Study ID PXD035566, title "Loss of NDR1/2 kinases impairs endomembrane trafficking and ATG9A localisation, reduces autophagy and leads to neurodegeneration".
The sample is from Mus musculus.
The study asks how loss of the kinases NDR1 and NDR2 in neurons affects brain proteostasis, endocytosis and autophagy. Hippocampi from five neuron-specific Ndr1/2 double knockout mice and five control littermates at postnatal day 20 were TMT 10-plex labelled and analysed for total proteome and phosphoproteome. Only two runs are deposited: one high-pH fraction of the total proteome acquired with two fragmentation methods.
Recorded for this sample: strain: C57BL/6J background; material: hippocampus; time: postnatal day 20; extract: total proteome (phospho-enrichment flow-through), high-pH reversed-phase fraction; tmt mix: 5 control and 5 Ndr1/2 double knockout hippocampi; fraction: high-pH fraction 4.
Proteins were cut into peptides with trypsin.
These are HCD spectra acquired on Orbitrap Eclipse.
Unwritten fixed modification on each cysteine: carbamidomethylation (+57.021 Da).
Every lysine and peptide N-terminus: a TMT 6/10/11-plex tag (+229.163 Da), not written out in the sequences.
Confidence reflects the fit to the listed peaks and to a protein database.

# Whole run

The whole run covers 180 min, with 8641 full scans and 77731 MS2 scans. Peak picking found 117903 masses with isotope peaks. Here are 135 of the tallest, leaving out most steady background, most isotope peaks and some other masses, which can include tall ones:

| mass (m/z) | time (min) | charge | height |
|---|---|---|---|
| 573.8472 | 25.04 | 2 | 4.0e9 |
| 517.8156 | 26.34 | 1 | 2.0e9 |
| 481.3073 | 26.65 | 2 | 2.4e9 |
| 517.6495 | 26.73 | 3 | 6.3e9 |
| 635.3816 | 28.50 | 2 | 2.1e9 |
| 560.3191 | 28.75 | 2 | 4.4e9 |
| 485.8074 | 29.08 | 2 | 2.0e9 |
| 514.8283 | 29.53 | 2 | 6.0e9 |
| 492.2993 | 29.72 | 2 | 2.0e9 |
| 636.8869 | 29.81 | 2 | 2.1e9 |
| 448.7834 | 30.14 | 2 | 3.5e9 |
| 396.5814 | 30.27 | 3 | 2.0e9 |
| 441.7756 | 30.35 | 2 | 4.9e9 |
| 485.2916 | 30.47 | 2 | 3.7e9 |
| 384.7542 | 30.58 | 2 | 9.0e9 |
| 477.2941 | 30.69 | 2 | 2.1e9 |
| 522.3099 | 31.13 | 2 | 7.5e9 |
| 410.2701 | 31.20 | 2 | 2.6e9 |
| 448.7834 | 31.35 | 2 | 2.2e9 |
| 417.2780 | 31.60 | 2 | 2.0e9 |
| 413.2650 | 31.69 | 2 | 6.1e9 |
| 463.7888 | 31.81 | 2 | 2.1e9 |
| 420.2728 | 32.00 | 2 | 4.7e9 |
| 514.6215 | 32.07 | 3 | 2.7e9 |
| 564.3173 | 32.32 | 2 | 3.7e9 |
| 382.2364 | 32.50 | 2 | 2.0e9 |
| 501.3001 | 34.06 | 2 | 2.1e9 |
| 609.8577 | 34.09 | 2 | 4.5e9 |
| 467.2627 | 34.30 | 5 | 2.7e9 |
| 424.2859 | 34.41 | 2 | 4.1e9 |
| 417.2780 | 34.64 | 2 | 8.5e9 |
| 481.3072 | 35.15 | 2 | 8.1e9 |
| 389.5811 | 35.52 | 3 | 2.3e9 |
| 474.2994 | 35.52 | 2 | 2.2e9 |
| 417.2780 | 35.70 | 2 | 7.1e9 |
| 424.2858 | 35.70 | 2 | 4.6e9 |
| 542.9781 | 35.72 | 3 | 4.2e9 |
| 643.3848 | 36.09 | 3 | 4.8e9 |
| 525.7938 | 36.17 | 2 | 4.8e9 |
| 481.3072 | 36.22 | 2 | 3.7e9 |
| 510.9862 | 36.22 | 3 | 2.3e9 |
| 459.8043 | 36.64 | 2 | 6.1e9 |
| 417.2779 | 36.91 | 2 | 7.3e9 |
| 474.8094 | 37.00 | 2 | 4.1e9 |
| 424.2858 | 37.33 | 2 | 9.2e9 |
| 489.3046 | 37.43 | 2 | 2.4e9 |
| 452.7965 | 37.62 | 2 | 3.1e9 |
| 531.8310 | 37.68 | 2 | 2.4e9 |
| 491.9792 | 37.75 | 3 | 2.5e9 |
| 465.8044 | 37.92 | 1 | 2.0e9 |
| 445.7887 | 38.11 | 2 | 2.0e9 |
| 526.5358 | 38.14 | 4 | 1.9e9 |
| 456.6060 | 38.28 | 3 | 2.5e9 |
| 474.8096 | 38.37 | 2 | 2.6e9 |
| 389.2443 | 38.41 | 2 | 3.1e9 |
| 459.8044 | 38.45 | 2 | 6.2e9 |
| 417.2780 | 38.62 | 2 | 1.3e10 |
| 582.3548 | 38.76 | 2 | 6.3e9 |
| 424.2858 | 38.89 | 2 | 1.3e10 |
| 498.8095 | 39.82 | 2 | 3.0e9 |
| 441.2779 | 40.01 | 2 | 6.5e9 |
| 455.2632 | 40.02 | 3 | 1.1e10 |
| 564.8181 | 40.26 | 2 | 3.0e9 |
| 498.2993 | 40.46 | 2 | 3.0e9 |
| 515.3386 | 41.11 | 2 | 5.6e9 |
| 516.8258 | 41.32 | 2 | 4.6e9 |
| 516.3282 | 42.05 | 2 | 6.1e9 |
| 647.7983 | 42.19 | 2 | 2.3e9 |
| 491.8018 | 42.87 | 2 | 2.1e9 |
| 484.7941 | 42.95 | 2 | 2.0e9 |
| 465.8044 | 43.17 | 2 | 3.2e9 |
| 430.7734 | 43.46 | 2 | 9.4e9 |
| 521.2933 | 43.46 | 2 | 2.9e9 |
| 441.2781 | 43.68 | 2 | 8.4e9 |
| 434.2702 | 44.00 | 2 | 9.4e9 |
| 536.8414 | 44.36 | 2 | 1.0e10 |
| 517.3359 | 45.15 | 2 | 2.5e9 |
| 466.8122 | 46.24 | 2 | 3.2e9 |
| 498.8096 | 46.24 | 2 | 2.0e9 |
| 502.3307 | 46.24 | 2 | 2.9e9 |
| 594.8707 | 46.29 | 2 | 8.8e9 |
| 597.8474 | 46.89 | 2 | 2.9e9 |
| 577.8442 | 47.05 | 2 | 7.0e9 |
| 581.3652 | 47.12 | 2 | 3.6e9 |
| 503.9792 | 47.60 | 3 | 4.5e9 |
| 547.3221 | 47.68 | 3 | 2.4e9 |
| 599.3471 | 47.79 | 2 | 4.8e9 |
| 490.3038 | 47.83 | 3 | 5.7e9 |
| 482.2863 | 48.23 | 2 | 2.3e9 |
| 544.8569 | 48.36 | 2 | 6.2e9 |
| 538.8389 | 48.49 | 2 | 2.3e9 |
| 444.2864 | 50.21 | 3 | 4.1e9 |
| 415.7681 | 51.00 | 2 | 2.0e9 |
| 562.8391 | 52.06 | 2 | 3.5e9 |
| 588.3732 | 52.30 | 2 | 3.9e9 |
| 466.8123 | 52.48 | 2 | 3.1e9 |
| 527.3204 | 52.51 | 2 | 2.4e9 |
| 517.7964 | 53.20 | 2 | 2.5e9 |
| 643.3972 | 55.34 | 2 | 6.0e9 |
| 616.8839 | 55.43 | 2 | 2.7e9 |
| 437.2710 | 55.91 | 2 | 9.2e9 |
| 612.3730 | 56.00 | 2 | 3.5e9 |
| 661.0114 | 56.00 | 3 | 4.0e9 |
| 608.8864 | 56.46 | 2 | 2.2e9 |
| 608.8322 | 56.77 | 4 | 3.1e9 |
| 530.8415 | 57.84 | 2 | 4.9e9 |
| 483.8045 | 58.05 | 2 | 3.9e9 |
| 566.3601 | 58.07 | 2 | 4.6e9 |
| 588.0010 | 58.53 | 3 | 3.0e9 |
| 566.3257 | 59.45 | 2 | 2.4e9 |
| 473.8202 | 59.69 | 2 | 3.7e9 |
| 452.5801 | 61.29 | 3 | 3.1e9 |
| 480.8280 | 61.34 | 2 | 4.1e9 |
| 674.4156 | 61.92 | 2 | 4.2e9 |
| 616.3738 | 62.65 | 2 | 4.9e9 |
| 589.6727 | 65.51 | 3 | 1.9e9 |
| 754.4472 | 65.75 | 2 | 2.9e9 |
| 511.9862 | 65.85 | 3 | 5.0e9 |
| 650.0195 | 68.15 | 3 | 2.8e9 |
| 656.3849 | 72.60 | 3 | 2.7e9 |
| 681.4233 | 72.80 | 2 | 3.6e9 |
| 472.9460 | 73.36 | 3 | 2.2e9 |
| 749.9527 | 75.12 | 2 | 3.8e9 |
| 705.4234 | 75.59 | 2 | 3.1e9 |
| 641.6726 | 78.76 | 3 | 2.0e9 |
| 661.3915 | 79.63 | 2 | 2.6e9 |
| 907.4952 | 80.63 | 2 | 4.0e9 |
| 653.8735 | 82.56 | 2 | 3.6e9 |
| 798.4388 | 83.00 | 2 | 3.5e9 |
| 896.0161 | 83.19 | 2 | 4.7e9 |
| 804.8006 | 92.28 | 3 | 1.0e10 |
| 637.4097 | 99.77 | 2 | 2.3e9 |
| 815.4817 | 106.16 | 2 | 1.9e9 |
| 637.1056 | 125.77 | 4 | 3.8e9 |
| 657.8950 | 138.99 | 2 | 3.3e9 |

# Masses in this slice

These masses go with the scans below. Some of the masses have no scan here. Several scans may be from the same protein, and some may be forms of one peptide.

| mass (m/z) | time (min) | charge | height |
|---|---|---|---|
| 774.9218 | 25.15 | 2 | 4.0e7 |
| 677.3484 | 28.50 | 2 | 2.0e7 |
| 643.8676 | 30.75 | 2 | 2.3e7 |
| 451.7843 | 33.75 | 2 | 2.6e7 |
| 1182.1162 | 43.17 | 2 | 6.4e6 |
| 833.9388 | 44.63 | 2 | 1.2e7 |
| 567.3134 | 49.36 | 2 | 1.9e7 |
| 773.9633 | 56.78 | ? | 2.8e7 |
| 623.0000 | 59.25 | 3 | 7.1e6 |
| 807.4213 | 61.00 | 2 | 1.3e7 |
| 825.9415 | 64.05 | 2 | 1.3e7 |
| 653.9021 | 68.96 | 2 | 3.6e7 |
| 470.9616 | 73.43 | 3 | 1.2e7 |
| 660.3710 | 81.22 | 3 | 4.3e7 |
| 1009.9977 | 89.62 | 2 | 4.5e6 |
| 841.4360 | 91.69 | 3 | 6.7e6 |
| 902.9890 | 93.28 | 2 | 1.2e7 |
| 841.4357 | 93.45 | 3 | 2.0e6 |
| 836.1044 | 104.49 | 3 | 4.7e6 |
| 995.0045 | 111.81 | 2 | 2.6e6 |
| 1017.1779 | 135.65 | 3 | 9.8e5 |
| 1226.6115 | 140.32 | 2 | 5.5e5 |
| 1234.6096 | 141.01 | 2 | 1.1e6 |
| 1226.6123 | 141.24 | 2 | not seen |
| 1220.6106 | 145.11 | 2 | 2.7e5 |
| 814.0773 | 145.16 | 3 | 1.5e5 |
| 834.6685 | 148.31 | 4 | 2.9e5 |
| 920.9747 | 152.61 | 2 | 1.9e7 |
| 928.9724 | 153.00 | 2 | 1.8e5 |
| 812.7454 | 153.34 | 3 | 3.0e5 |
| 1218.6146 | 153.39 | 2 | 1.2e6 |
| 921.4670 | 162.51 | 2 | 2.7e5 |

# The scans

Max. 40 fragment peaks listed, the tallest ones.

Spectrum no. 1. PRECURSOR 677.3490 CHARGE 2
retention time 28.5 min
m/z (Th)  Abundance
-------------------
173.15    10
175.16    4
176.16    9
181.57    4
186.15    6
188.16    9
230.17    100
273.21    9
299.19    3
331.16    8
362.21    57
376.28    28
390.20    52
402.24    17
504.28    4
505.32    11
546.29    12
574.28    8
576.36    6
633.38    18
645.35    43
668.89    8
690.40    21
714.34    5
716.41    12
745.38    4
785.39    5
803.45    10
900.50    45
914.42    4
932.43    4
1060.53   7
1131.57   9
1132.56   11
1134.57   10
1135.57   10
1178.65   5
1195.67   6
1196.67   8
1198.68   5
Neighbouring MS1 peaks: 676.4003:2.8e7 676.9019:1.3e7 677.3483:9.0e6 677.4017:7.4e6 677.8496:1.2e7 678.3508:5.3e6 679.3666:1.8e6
Proposed sequence: CPSM[Oxidation]GAEK [0.99]
Annotation:
ion	m/z
intact tag	230.17
a1	362.21
b1	390.20
y7-CH4SO	900.50
prec-CH4SO 2+	645.35
y1	376.28
y4	633.38
a3	546.29
y5-CH4SO	716.41
y2	505.32
y6-CH4SO	803.45
b3	574.28
y3	576.36
b6-CH4SO	785.39
b5-CH4SO	714.34
b7-CH4SO	914.42

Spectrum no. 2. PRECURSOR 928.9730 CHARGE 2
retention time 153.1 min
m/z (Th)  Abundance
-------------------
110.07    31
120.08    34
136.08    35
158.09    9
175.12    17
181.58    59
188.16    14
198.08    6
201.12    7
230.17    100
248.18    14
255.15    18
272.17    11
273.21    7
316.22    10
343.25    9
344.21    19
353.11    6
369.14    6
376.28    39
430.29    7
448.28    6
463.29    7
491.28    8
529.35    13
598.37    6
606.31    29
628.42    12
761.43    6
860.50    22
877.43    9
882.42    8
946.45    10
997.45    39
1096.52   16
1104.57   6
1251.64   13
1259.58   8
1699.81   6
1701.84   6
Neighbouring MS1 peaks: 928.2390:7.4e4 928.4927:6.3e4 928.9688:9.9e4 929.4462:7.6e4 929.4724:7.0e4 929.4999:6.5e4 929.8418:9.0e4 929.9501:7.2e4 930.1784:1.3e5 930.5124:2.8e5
Proposed sequence: no confident match

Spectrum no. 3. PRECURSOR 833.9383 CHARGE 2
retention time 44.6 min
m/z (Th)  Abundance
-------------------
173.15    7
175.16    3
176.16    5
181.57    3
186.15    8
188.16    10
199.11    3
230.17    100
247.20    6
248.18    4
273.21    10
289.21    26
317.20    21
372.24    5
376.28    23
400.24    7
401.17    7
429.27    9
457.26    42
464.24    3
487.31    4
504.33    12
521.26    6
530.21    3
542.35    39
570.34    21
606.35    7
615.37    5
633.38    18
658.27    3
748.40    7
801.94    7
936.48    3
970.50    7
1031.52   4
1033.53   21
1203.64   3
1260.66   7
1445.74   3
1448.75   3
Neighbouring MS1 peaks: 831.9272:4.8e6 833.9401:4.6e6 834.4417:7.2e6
Proposed sequence: SM[Oxidation]GLPTSDEQK [0.99]
Annotation:
ion	m/z
intact tag	230.17
b3-CH4SO	457.26
a1	289.21
y1	376.28
y7	1033.53
b4-CH4SO	570.34
b1	317.20
y3	633.38
y2	504.33
prec-CH4SO 2+	801.94
PTSD internal	401.17
y4	748.40
b8-CH4SO	970.50
b2-CH4SO	400.24
b3	521.26
y3-H2O	615.37
y2-NH3	487.31
y6	936.48
PTSDE internal	530.21
b2	464.24
y9	1203.64
PTSDEQ internal	658.27

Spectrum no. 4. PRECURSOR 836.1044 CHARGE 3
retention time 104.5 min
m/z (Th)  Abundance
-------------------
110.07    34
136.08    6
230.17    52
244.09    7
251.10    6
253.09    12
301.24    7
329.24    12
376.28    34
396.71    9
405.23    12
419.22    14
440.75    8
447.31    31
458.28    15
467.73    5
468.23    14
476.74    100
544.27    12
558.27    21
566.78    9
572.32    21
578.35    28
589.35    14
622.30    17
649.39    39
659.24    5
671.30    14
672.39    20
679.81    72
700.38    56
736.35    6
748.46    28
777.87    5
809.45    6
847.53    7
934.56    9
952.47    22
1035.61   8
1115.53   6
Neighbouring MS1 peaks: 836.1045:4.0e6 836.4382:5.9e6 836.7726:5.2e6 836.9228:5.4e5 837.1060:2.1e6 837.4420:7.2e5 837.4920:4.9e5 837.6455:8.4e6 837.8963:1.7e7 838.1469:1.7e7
Proposed sequence: VENQHDYQDITSVVAMAK [0.99]
Annotation:
ion	m/z
b6 2+	476.74
b9 2+	679.81
b4	700.38
intact tag	230.17
y4	649.39
y1	376.28
immonium H	110.07
y2	447.31
y5	748.46
y3	578.35
b6	952.47
b7 2+	558.27
b3	572.32
a4	672.39
b8 2+	622.30
b2	458.28
b6-NH3 2+	468.23
b9-NH3 2+	671.30
b5 2+	419.22
HD internal	253.09
b1	329.24
y7	934.56
y8	1035.61
a1	301.24
y6	847.53
EN internal	244.09
immonium Y	136.08
b7	1115.53
b10 2+	736.35
b11-H2O 2+	777.87
b6-H2O 2+	467.73

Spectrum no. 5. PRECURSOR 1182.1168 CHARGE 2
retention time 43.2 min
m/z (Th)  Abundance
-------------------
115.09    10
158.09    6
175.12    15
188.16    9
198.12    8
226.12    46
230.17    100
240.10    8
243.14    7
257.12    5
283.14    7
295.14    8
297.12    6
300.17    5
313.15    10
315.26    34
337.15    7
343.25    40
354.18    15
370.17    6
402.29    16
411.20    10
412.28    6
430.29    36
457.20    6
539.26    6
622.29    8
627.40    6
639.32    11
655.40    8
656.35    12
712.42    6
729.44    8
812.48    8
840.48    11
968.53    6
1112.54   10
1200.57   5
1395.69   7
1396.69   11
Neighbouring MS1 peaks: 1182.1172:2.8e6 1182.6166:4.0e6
Proposed sequence: LSPQGQQPVSPQSGSPQQQR [0.90]
Annotation:
ion	m/z
intact tag	230.17
PQ internal	226.12
b1	343.25
b2	430.29
a1	315.26
a2	402.29
QQP internal	354.18
y1	175.12
y5	656.35
y5-NH3	639.32
y13 13C	1396.69
b6	840.48
SPQ internal	313.15
y10	1112.54
PQGQ internal	411.20
b4	655.40
PQ-CO internal	198.12
a6	812.48
SPQ-H2O internal	295.14
y13	1395.69
PQG internal	283.14
PQSGS internal	457.20
b5	712.42
a4	627.40
b7	968.53
y1-NH3	158.09
b2-H2O	412.28
SPQG internal	370.17
PQGQQ internal	539.26
QQ internal	257.12

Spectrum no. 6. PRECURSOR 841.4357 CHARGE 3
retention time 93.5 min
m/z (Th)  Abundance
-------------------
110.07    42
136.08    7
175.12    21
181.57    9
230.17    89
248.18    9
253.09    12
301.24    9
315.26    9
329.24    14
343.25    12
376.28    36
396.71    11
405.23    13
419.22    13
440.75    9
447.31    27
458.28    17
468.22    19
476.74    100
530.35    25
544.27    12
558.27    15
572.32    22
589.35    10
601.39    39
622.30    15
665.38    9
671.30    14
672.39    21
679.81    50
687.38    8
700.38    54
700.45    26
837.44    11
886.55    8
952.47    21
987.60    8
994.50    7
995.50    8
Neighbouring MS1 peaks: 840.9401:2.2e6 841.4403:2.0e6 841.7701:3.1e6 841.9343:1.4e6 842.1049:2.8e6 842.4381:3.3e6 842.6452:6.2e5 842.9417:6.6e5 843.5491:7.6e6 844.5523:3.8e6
Relative to scan 4, the neutral mass is about 15.99 Da heavier. Recurring here: that scan's b5 2+, b6, b6 2+, b7 2+, b8 2+, b9 2+, y1 and y2. Shifted by that mass: scan 4's y4 to 665.38.
Proposed sequence: VENQHDYQDITSVVAM[Oxidation]AK [0.99]
Annotation:
ion	m/z
b6 2+	476.74
intact tag	230.17
b4	700.38
b9 2+	679.81
immonium H	110.07
y4-CH4SO	601.39
y1	376.28
y2	447.31
y5-CH4SO	700.45
y3-CH4SO	530.35
b3	572.32
b6	952.47
a4	672.39
b6-NH3 2+	468.22
b2	458.28
b7 2+	558.27
b8 2+	622.30
b9-NH3 2+	671.30
b1	329.24
b5 2+	419.22
HD internal	253.09
b5	837.44
a1	301.24
y4	665.38
y8-CH4SO	987.60
y7-CH4SO	886.55
immonium Y	136.08

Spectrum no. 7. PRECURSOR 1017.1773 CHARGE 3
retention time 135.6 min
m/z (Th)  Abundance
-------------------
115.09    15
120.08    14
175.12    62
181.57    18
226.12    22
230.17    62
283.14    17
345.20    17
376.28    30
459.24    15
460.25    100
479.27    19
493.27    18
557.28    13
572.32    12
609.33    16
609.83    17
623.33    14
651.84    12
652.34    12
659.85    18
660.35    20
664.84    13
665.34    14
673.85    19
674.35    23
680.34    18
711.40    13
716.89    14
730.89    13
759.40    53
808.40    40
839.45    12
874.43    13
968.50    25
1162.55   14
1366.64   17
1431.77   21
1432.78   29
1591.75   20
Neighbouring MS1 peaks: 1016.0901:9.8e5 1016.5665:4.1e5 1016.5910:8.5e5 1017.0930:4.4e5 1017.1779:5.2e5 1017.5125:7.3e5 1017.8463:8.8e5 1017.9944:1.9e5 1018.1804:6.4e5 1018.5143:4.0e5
Proposed sequence: DNIRQEPYTLPQGFTWDALDLGDR [0.90]
Annotation:
ion	m/z
y4	460.25
intact tag	230.17
y1	175.12
y7	759.40
b6-NH3	968.50
b9 2+ 13C	674.35
PQ internal	226.12
b9 2+	673.85
b6 2+	493.27
PQG internal	283.14
b1	345.20
b2	459.24
immonium F	120.08
b9-H2O 2+ 13C	665.34
b8 2+	623.33
b4-NH3	711.40
b9-H2O 2+	664.84
y8	874.43
b3	572.32
b5-NH3	839.45

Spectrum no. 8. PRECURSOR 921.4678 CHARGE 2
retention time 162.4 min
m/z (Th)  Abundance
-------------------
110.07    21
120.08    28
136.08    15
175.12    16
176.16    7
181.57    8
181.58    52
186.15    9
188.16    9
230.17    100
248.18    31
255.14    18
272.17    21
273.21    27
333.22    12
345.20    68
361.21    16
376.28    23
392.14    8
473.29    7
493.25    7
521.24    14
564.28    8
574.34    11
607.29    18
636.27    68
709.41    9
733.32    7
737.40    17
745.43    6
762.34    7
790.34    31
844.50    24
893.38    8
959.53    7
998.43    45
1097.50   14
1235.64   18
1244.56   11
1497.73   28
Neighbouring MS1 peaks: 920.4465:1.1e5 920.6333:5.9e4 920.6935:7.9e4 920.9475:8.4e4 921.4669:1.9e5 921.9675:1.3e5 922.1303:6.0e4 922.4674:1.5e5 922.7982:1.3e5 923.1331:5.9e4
Proposed sequence: N[Deamidated]FDFEDVFVNIPR [0.99]
Annotation:
ion	m/z
intact tag	230.17
b1	345.20
b6	998.43
y12	1497.73
immonium F	120.08
y7	844.50
y2	272.17
b3	607.29
y2-NH3	255.14
y10	1235.64
y1	175.12
b7	1097.50
b8	1244.56
DFE internal	392.14
y8	959.53
y6	745.43

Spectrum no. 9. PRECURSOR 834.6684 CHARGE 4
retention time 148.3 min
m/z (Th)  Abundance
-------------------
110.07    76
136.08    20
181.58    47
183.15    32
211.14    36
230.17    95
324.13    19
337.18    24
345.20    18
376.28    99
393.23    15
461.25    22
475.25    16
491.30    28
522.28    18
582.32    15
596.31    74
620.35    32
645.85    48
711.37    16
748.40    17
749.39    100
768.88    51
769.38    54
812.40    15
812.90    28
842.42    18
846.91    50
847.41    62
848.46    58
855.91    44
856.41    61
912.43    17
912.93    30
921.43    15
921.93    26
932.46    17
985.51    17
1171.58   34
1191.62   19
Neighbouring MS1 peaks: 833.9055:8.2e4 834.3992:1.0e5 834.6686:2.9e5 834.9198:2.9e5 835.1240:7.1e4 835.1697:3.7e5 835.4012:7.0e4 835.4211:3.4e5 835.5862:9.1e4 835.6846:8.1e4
Proposed sequence: DGRDYIIEVMDSSMPLIGEHVEEDK [0.99]
Annotation:
ion	m/z
y4	749.39
y1	376.28
intact tag	230.17
immonium H	110.07
b8 2+	596.31
b13-H2O 2+ 13C	847.41
b13 2+ 13C	856.41
y5	848.46
b11 2+ 13C	769.38
b11 2+	768.88
b13-H2O 2+	846.91
b9 2+	645.85
b13 2+	855.91
PL internal	211.14
y8	1171.58
PL-CO internal	183.15
y3	620.35
b14-H2O 2+ 13C	912.93
y2	491.30
b12 2+ 13C	812.90
b14 2+ 13C	921.93
b4 2+	337.18
immonium Y	136.08
b8	1191.62
GEH internal	324.13
b1	345.20
b6-NH3	932.46
y6	985.51
b14-H2O 2+	912.43
b10 2+	711.37
b6 2+	475.25
b12 2+	812.40
b14 2+	921.43

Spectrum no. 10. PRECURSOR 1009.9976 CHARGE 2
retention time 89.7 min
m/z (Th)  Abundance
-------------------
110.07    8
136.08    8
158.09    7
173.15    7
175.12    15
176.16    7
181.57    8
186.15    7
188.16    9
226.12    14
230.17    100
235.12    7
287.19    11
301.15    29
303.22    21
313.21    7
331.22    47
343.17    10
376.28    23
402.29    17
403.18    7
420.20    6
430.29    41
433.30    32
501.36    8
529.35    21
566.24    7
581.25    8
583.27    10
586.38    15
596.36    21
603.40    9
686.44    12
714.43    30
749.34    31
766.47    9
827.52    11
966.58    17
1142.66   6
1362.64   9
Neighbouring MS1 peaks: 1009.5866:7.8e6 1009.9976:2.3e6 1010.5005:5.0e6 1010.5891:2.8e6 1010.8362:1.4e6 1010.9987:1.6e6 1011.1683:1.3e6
Proposed sequence: TVVGQITVDM[Oxidation]M[Oxidation]YGGMR [0.99]
Annotation:
ion	m/z
intact tag	230.17
b1	331.22
b2	430.29
b5	714.43
b3	529.35
a1	303.22
a2	402.29
b4	586.38
y1	175.12
a5	686.44
b6	827.52
y5	583.27
immonium Y	136.08
a3	501.36
y1-NH3	158.09
y5-NH3	566.24
y4-NH3	403.18
y4	420.20
b9	1142.66

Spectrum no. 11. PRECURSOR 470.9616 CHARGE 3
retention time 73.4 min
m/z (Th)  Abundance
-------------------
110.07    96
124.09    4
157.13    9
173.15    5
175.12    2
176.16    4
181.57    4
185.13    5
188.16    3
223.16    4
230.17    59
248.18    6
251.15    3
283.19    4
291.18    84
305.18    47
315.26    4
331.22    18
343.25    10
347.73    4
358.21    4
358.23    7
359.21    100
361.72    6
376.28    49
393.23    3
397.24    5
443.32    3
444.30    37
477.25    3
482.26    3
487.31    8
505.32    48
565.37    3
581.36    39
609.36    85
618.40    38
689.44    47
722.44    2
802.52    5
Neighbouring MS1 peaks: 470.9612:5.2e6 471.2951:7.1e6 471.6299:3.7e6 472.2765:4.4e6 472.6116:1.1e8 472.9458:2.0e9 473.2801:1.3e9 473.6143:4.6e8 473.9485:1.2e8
Proposed sequence: ELHIALEK [0.99]
Annotation:
ion	m/z
b1	359.21
immonium H	110.07
b3	609.36
intact tag	230.17
y1	376.28
y2	505.32
y4	689.44
b3 2+	305.18
a3	581.36
y3	618.40
a2	444.30
a1	331.22
IA-CO internal	157.13
y2-H2O	487.31
b4 2+	361.72
IA internal	185.13
b5 2+	397.24
y5	802.52
LH-CO internal	223.16
LH internal	251.15
b4	722.44

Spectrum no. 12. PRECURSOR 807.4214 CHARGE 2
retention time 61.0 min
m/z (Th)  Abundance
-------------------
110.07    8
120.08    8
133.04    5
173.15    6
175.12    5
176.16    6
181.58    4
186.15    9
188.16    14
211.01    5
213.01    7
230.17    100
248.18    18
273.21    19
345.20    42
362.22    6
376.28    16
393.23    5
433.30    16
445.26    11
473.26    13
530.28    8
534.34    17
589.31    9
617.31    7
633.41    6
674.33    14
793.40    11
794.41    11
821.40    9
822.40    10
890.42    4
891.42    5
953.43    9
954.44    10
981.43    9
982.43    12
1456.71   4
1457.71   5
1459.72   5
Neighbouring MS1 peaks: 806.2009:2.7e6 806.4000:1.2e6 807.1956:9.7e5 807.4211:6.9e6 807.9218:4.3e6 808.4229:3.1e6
Proposed sequence: DQGSGFCVTGK [0.99]
Annotation:
ion	m/z
intact tag	230.17
b1	345.20
y3	534.34
y1	376.28
y2	433.30
b5	674.33
b2	473.26
a6 13C	794.41
a2	445.26
a6	793.40
b6	821.40
a4	589.31
a7	953.43
b7	981.43
b3	530.28
immonium F	120.08
b4	617.31
y4	633.41
immonium C(cam)	133.04

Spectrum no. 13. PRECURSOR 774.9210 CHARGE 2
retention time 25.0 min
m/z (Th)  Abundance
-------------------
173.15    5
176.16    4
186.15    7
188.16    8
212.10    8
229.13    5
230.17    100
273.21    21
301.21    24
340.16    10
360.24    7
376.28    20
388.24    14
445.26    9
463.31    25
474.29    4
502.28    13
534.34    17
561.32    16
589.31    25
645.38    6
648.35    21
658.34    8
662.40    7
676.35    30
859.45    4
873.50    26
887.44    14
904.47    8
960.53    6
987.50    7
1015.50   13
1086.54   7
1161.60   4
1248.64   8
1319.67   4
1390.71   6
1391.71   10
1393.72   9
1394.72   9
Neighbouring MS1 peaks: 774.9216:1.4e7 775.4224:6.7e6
Proposed sequence: ASGGSSPNQASK [0.99]
Annotation:
ion	m/z
intact tag	230.17
b6	676.35
y6	873.50
y2	463.31
b5	589.31
b1	301.21
a6	648.35
a1	273.21
y1	376.28
y3	534.34
a5	561.32
b2	388.24
b8	887.44
b4	502.28
b9	1015.50
PNQ internal	340.16
b3	445.26
b6-H2O	658.34
PN internal	212.10
y11	1248.64
y4	662.40
a2	360.24
b10	1086.54
a9	987.50
y4-NH3	645.38
y7	960.53
a4	474.29
y10	1161.60
a8	859.45

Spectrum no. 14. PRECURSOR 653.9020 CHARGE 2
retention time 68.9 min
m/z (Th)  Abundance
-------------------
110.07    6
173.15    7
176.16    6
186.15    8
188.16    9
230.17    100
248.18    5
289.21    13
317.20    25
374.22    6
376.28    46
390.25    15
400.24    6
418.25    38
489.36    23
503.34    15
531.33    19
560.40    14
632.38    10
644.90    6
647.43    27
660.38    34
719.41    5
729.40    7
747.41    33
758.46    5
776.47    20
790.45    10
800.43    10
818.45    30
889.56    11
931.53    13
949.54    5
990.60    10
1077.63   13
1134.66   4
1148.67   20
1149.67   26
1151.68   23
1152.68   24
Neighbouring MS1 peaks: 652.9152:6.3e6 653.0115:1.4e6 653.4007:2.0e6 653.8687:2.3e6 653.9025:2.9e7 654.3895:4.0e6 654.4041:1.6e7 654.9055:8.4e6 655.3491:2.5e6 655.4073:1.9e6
Proposed sequence: STIESALK [0.99]
Annotation:
ion	m/z
intact tag	230.17
y1	376.28
b2	418.25
b4	660.38
b5	747.41
b6	818.45
y4	647.43
b1	317.20
y2	489.36
y5	776.47
b3	531.33
a2	390.25
a3	503.34
y3	560.40
a1	289.21
b7	931.53
y6	889.56
b6-H2O	800.43
y7	990.60
a6	790.45
a4	632.38
b5-H2O	729.40
b2-H2O	400.24
prec-H2O 2+	644.90
a5	719.41
y5-H2O	758.46

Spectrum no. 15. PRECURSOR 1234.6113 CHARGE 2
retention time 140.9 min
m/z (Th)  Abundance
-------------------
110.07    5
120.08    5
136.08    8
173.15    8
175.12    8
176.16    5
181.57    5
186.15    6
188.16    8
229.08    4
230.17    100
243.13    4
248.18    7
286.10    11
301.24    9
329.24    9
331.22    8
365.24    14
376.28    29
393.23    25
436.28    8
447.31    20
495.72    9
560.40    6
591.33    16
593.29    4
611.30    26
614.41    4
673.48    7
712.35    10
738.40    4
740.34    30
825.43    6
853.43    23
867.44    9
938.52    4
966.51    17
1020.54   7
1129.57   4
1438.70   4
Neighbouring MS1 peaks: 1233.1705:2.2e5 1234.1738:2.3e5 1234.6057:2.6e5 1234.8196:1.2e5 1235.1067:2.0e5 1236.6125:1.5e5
Proposed sequence: YW[Dioxidation]ELIYEDCM[Oxidation]DLIAK [0.90]
Annotation:
ion	m/z
intact tag	230.17
b3	740.34
y1	376.28
b2	611.30
b1	393.23
b4	853.43
y2	447.31
b5	966.51
a1	365.24
a3	712.35
immonium Y	136.08
y4	673.48
a4	825.43
y3	560.40
y10-CH4SO	1438.70
b2-H2O	593.29
EL internal	243.13
b6	1129.57
a5	938.52

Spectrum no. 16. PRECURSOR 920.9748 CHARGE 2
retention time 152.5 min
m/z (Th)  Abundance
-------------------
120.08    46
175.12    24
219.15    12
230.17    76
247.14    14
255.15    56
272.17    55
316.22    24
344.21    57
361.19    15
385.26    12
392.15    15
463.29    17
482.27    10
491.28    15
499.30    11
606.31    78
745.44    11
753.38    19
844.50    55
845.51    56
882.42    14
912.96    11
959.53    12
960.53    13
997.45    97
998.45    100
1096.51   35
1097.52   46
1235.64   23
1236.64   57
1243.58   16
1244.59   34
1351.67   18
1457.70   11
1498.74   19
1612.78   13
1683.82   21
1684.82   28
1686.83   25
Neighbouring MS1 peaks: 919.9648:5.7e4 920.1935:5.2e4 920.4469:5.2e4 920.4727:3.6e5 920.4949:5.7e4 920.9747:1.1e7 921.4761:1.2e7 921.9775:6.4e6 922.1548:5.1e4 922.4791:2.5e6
Compared with scan 8, this peptide measures about 0.99 Da lighter. The peaks in common include scan 8's y1, y2, y6, y7, y8 and y10. Shifted by that mass: scan 8's b1 to 344.21, b3 to 606.31, b6 to 997.45, b7 to 1096.51, b8 to 1243.58.
Proposed sequence: NFDFEDVFVNIPR [0.99]
Annotation:
ion	m/z
b6 13C	998.45
b6	997.45
b3	606.31
intact tag	230.17
b1	344.21
y7 13C	845.51
y2-NH3	255.15
y7	844.50
y2	272.17
b7 13C	1097.52
immonium F	120.08
b7	1096.51
a1	316.22
y1	175.12
y10	1235.64
b4	753.38
a2	463.29
b8	1243.58
DFE internal	392.15
FVN internal	361.19
b2	491.28
VF internal	247.14
b5	882.42
y8 13C	960.53
VF-CO internal	219.15
y3	385.26
y8	959.53
y4	499.30
y6	745.44
y4-NH3	482.27

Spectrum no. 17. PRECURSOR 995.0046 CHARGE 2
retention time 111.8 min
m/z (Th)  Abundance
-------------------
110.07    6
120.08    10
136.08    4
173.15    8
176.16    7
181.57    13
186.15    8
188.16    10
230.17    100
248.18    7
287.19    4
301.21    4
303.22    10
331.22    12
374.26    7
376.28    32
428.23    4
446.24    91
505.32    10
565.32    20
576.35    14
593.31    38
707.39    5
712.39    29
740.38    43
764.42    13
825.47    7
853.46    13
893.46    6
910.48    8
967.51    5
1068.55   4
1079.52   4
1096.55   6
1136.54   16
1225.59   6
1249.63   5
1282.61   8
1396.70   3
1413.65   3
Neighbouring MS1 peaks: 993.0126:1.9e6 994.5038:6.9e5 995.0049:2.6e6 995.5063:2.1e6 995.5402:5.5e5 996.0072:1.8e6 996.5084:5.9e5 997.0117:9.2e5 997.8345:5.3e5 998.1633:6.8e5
Proposed sequence: TDFFIGGEEGMAEK [0.99]
Annotation:
ion	m/z
intact tag	230.17
b2	446.24
b4	740.38
b3	593.31
y1	376.28
a4	712.39
a3	565.32
y9	1136.54
y3	576.35
b5	853.46
y5	764.42
b1	331.22
y2	505.32
a1	303.22
immonium F	120.08
b6	910.48
b10	1282.61
a5	825.47
b8	1096.55
y6	893.46
b9	1225.59
y10	1249.63
b7	967.51
y4	707.39
a8	1068.55
y8	1079.52
b2-H2O	428.23
y11	1396.70
b11	1413.65

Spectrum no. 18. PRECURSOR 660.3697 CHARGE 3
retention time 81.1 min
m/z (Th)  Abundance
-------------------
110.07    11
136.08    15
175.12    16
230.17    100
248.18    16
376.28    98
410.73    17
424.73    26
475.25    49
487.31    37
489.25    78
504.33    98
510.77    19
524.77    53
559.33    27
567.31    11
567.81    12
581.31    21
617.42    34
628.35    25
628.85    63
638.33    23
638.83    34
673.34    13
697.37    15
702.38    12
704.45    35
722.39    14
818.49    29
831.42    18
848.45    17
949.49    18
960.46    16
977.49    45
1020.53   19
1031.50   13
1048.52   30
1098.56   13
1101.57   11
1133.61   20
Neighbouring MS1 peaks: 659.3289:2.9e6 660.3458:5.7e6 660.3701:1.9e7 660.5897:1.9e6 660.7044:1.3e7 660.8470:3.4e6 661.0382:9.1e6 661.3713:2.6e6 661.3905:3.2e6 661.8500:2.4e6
Proposed sequence: REFGEEALNSLQK [0.99]
Annotation:
ion	m/z
intact tag	230.17
y1	376.28
y2	504.33
b6 2+	489.25
b7 2+	524.77
b6	977.49
y2-NH3	487.31
y4	704.45
b9 2+ 13C	638.83
y3	617.42
b7	1048.52
y5	818.49
b5 2+	424.73
b9 2+	638.33
b8 2+	581.31
a7	1020.53
b5-NH3	831.42
a6	949.49
b5	848.45
b6-NH3	960.46
b7-NH3	1031.50
b4-NH3	702.38

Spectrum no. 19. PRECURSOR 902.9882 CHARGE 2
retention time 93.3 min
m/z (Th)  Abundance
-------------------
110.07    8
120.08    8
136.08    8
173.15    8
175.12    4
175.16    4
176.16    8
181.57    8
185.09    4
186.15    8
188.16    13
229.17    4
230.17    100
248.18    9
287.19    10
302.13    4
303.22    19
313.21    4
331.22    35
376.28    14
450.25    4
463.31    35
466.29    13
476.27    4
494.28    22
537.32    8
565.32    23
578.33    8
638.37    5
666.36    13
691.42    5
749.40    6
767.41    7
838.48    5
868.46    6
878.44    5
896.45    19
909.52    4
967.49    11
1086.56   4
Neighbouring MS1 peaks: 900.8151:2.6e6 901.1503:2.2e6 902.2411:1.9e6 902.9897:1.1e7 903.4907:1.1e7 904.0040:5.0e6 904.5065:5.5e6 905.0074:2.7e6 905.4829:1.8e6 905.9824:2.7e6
Proposed sequence: TYATTEAFIDSK [0.99]
Annotation:
ion	m/z
intact tag	230.17
y2	463.31
b1	331.22
b3	565.32
b2	494.28
a1	303.22
b6	896.45
y1	376.28
b4	666.36
a2	466.29
b7	967.49
immonium Y	136.08
y3	578.33
a3	537.32
immonium F	120.08
b5	767.41
a6	868.46
b5-H2O	749.40
b6-H2O	878.44
a4	638.37
y4	691.42
y5	838.48
TEA internal	302.13
y6	909.52
b2-H2O	476.27

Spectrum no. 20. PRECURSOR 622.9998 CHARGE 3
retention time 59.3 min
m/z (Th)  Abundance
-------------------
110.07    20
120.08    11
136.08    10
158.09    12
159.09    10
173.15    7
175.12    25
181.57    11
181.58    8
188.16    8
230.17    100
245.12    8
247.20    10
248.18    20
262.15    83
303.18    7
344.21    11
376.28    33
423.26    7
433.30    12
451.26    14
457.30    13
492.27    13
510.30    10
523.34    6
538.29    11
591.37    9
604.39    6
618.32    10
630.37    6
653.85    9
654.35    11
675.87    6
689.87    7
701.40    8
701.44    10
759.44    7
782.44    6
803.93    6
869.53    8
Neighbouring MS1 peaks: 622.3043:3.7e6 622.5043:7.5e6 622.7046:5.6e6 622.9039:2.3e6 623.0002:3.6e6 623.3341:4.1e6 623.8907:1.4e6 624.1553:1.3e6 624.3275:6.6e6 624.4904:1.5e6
Proposed sequence: NLYREGSSIGAIDSR [0.90]
Annotation:
ion	m/z
intact tag	230.17
y2	262.15
y1	175.12
b2	457.30
y1-NH3	158.09
b1	344.21
b10 2+ 13C	654.35
y6	618.32
immonium Y	136.08
b10 2+	653.85
y2-NH3	245.12
b4-NH3	759.44

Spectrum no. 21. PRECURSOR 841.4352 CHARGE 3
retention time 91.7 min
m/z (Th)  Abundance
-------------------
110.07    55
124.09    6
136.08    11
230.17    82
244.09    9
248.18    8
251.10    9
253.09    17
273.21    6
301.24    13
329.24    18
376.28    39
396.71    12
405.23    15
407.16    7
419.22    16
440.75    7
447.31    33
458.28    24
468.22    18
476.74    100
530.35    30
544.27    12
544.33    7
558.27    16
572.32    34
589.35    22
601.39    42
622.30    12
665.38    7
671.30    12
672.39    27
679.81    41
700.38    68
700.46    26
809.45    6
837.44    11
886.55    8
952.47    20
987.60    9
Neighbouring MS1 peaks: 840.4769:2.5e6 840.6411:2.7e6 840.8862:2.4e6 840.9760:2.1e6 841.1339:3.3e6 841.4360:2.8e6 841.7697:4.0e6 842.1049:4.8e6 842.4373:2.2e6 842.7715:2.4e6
Same precursor as scan 6, but 2 min earlier. Recurring here: that scan's b6, b6 2+, b7 2+, b8 2+, b9 2+, y1, y2 and y4.
Proposed sequence: VENQHDYQDITSVVAM[Oxidation]AK [0.99]
Annotation:
ion	m/z
b6 2+	476.74
intact tag	230.17
b4	700.38
immonium H	110.07
y4-CH4SO	601.39
b9 2+	679.81
y1	376.28
b3	572.32
y2	447.31
y3-CH4SO	530.35
a4	672.39
y5-CH4SO	700.46
b2	458.28
b6	952.47
b1	329.24
b6-NH3 2+	468.22
HD internal	253.09
b7 2+	558.27
b5 2+	419.22
a1	301.24
b8 2+	622.30
b9-NH3 2+	671.30
immonium Y	136.08
b5	837.44
EN internal	244.09
y8-CH4SO	987.60
y7-CH4SO	886.55
y4	665.38
a3	544.33
DYQ internal	407.16
a5	809.45

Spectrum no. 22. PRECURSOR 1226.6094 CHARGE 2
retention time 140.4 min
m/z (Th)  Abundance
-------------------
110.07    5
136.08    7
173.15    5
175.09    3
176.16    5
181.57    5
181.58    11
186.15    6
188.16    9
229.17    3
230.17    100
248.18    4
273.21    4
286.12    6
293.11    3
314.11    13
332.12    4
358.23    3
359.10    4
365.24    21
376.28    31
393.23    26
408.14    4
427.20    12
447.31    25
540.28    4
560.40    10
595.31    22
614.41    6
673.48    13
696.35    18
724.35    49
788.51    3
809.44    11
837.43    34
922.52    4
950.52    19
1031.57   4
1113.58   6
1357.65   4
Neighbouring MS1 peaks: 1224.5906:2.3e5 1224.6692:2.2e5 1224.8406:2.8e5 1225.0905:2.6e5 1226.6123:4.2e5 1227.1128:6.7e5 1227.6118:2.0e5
Compared with scan 15, the neutral mass is about 16.00 Da lighter. Shared peaks include scan 15's b1, y1, y2, y3 and y4. Moved by the same mass: scan 15's b2 to 595.31, b3 to 724.35, b4 to 837.43, b5 to 950.52, b6 to 1113.58.
Proposed sequence: YW[Oxidation]ELIYEDCM[Oxidation]DLIAK [0.90]
Annotation:
ion	m/z
intact tag	230.17
b3	724.35
b4	837.43
y1	376.28
b1	393.23
y2	447.31
b2	595.31
a1	365.24
b5	950.52
a3	696.35
y4	673.48
W[Oxidation]E-H2O internal	314.11
a4	809.44
y3	560.40
immonium Y	136.08
b6	1113.58
YED internal	408.14
a5	922.52
b8	1357.65
y7-CH4SO	1031.57
W[Oxidation]E internal	332.12
y5	788.51
YE internal	293.11

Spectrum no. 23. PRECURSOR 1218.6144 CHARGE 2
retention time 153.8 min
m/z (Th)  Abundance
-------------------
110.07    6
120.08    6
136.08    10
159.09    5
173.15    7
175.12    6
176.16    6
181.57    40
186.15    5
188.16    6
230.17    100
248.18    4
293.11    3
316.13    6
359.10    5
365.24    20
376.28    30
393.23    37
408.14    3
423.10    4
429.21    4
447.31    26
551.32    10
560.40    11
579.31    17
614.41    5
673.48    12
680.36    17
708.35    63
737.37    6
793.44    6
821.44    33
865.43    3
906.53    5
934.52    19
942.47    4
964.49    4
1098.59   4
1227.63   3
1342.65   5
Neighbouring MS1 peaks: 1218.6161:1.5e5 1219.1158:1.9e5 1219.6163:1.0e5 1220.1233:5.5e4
Compared with scan 22, this peptide measures about 15.99 Da lighter. Recurring here: that scan's b1, y1, y2, y3 and y4. Shifted by that mass: scan 22's b2 to 579.31, b3 to 708.35, b4 to 821.44, b5 to 934.52.
Proposed sequence: YWELIYEDCM[Oxidation]DLIAK [0.99]
Annotation:
ion	m/z
intact tag	230.17
b3	708.35
b1	393.23
b4	821.44
y1	376.28
y2	447.31
a1	365.24
b5	934.52
a3	680.36
b2	579.31
y4	673.48
y3	560.40
a2	551.32
immonium Y	136.08
WE internal	316.13
a4	793.44
immonium W	159.09
a5	906.53
DCM[Oxidation] internal	423.10
WEL internal	429.21
YED internal	408.14
YE internal	293.11

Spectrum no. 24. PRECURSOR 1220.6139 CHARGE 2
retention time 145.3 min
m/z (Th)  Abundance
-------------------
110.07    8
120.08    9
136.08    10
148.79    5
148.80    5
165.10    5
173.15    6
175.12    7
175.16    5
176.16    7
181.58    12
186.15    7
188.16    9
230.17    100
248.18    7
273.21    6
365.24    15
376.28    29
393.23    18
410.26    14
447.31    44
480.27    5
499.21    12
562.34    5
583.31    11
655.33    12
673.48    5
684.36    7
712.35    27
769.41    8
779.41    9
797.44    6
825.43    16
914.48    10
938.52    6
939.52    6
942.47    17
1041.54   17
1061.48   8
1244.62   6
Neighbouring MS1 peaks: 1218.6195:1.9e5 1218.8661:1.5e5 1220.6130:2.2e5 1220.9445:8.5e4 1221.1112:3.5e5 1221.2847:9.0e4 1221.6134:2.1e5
Relative to scan 23, the neutral mass is about 4.00 Da heavier. Recurring here: that scan's b1, y1, y2 and y4. Shifted by that mass: scan 23's b2 to 583.31, b3 to 712.35, b4 to 825.43, b5 to 938.52.
Proposed sequence: YW[Trp->Kynurenin]ELIYEDCM[Oxidation]DLIAK [0.90]
Annotation:
ion	m/z
intact tag	230.17
y2	447.31
y1	376.28
b3	712.35
b1	393.23
b4	825.43
a1	365.24
b2	583.31
immonium Y	136.08
a3	684.36
b5 13C	939.52
b5	938.52
a4	797.44
y4	673.48

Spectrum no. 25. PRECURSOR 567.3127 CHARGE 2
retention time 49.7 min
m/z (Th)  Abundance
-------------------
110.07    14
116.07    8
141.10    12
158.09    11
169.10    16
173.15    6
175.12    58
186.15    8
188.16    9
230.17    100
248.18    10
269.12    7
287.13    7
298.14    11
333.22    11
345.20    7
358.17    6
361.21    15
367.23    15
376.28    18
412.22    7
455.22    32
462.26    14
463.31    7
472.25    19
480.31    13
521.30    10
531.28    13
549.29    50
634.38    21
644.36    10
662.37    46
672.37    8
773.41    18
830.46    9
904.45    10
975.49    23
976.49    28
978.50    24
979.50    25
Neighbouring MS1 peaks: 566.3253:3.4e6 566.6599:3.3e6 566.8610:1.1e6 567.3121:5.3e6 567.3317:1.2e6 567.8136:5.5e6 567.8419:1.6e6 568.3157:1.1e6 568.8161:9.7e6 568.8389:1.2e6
Proposed sequence: MTSLPAER [0.99]
Annotation:
ion	m/z
intact tag	230.17
y1	175.12
b3	549.29
b4	662.37
y4-NH3	455.22
a4	634.38
y4	472.25
y7	773.41
PA internal	169.10
b1	361.21
b2	462.26
b3-H2O	531.28
PA-CO internal	141.10
PAE internal	298.14
a1	333.22
y1-NH3	158.09
a3	521.30
b4-H2O	644.36
b6	830.46
y6	672.37
y2-NH3	287.13
y3-NH3	358.17

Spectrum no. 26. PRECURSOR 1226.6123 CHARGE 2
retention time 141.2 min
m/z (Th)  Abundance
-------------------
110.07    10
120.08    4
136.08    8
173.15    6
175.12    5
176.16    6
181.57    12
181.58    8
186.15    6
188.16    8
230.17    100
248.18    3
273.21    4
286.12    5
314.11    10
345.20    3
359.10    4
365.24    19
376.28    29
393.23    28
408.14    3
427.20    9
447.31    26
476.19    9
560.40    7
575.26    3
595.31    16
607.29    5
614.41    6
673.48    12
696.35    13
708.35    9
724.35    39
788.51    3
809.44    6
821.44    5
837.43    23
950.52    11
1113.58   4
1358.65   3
The same precursor as scan 22. Recurring here: that scan's b4, b5, b6, y1, y2, y3, y4 and y5.
Proposed sequence: YW[Oxidation]ELIYEDCM[Oxidation]DLIAK [0.90]
Annotation:
ion	m/z
intact tag	230.17
b3	724.35
y1	376.28
b1	393.23
y2	447.31
b4	837.43
a1	365.24
b2	595.31
a3	696.35
y4	673.48
b5	950.52
immonium Y	136.08
y3	560.40
a4	809.44
b6	1113.58
YED internal	408.14
y5	788.51

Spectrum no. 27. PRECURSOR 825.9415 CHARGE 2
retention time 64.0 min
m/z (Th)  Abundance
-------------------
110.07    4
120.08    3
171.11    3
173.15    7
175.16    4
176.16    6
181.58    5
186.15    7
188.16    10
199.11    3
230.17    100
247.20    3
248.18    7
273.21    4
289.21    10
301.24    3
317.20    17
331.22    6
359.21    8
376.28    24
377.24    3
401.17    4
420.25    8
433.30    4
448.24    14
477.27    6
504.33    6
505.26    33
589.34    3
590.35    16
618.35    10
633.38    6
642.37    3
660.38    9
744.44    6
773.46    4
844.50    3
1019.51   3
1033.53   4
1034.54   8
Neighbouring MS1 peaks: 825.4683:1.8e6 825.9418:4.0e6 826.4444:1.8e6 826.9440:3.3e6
Against scan 3, the neutral mass is about 15.99 Da lighter. The peaks in common include scan 3's b1, y1, y2, y3 and y7. Shifted by that mass: scan 3's b2 to 448.24, b3 to 505.26.
Proposed sequence: SMGLPTSDEQK [0.99]
Annotation:
ion	m/z
intact tag	230.17
b3	505.26
y1	376.28
b1	317.20
a4	590.35
b2	448.24
a1	289.21
b4	618.35
a2	420.25
y3	633.38
y2	504.33
a3	477.27
y7	1033.53
PTSD internal	401.17

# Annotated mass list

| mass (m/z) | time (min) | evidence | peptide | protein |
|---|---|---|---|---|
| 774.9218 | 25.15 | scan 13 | ASGGSSPNQASK | Syn3 |
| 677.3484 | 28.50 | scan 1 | CPSM[Oxidation]GAEK | Nmt1 |
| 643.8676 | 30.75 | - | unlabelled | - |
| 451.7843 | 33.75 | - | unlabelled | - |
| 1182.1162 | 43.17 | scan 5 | LSPQGQQPVSPQSGSPQQQR | Syn3 |
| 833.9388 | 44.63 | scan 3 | SM[Oxidation]GLPTSDEQK | Nudc |
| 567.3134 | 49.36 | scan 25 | MTSLPAER | Nmt1 |
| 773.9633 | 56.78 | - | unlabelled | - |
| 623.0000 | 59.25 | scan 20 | NLYREGSSIGAIDSR | Cs |
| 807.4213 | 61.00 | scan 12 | DQGSGFCVTGK | Hbs1l |
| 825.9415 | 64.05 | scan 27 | SMGLPTSDEQK | Nudc |
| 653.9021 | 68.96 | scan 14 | STIESALK | Taco1 |
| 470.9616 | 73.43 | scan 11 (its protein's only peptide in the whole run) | ELHIALEK | Slc30a5 (rests on one peptide) |
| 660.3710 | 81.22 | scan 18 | REFGEEALNSLQK | Nudt9 |
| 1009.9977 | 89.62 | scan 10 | TVVGQITVDM[Oxidation]M[Oxidation]YGGMR | Cs |
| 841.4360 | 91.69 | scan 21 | VENQHDYQDITSVVAM[Oxidation]AK | Syn3 |
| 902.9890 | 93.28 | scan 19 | TYATTEAFIDSK | Syn3 |
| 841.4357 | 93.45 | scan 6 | VENQHDYQDITSVVAM[Oxidation]AK | Syn3 |
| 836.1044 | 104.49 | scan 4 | VENQHDYQDITSVVAMAK | Syn3 |
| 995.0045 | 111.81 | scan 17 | TDFFIGGEEGMAEK | Nudc |
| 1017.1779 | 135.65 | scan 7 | DNIRQEPYTLPQGFTWDALDLGDR | Nmt1 |
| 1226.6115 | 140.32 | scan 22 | YW[Oxidation]ELIYEDCM[Oxidation]DLIAK | Cs |
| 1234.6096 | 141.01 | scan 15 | YW[Dioxidation]ELIYEDCM[Oxidation]DLIAK | Cs |
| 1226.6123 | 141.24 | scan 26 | YW[Oxidation]ELIYEDCM[Oxidation]DLIAK | Cs |
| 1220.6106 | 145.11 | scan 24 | YW[Trp->Kynurenin]ELIYEDCM[Oxidation]DLIAK | Cs |
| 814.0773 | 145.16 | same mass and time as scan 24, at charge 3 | YW[Trp->Kynurenin]ELIYEDCM[Oxidation]DLIAK | Cs |
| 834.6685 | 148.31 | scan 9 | DGRDYIIEVMDSSMPLIGEHVEEDK | Syn3 |
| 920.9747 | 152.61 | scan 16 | NFDFEDVFVNIPR | Ndufa9 |
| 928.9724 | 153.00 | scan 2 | unlabelled | - |
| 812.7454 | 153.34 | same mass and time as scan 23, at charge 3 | YWELIYEDCM[Oxidation]DLIAK | Cs |
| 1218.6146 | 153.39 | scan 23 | YWELIYEDCM[Oxidation]DLIAK | Cs |
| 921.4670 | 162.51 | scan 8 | N[Deamidated]FDFEDVFVNIPR | Ndufa9 |

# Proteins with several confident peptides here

- Scans 1, 7 and 25: 3 peptides of Glycylpeptide N-tetradecanoyltransferase 1 (Nmt1, O70310). These scans cover residues 81-88, 143-166 and 483-490 of its 496 residues.
- Scans 3, 17 and 27: 2 peptides of Nuclear migration protein nudC (Nudc, O35685). These scans cover residues 40-53 and 299-309 of its 332 residues.
- Scans 4, 5, 6, 9, 13, 19 and 21: 5 peptides of Synapsin-3 (Syn3, Q8JZP2). These scans cover residues 260-289, 357-381, 460-479 and 489-500 of its 579 residues.
- Scans 10, 15, 20, 22, 23, 24 and 26: 3 peptides of Citrate synthase, mitochondrial (Cs, Q9CZU6). These scans cover residues 58-73, 194-208 and 219-233 of its 464 residues.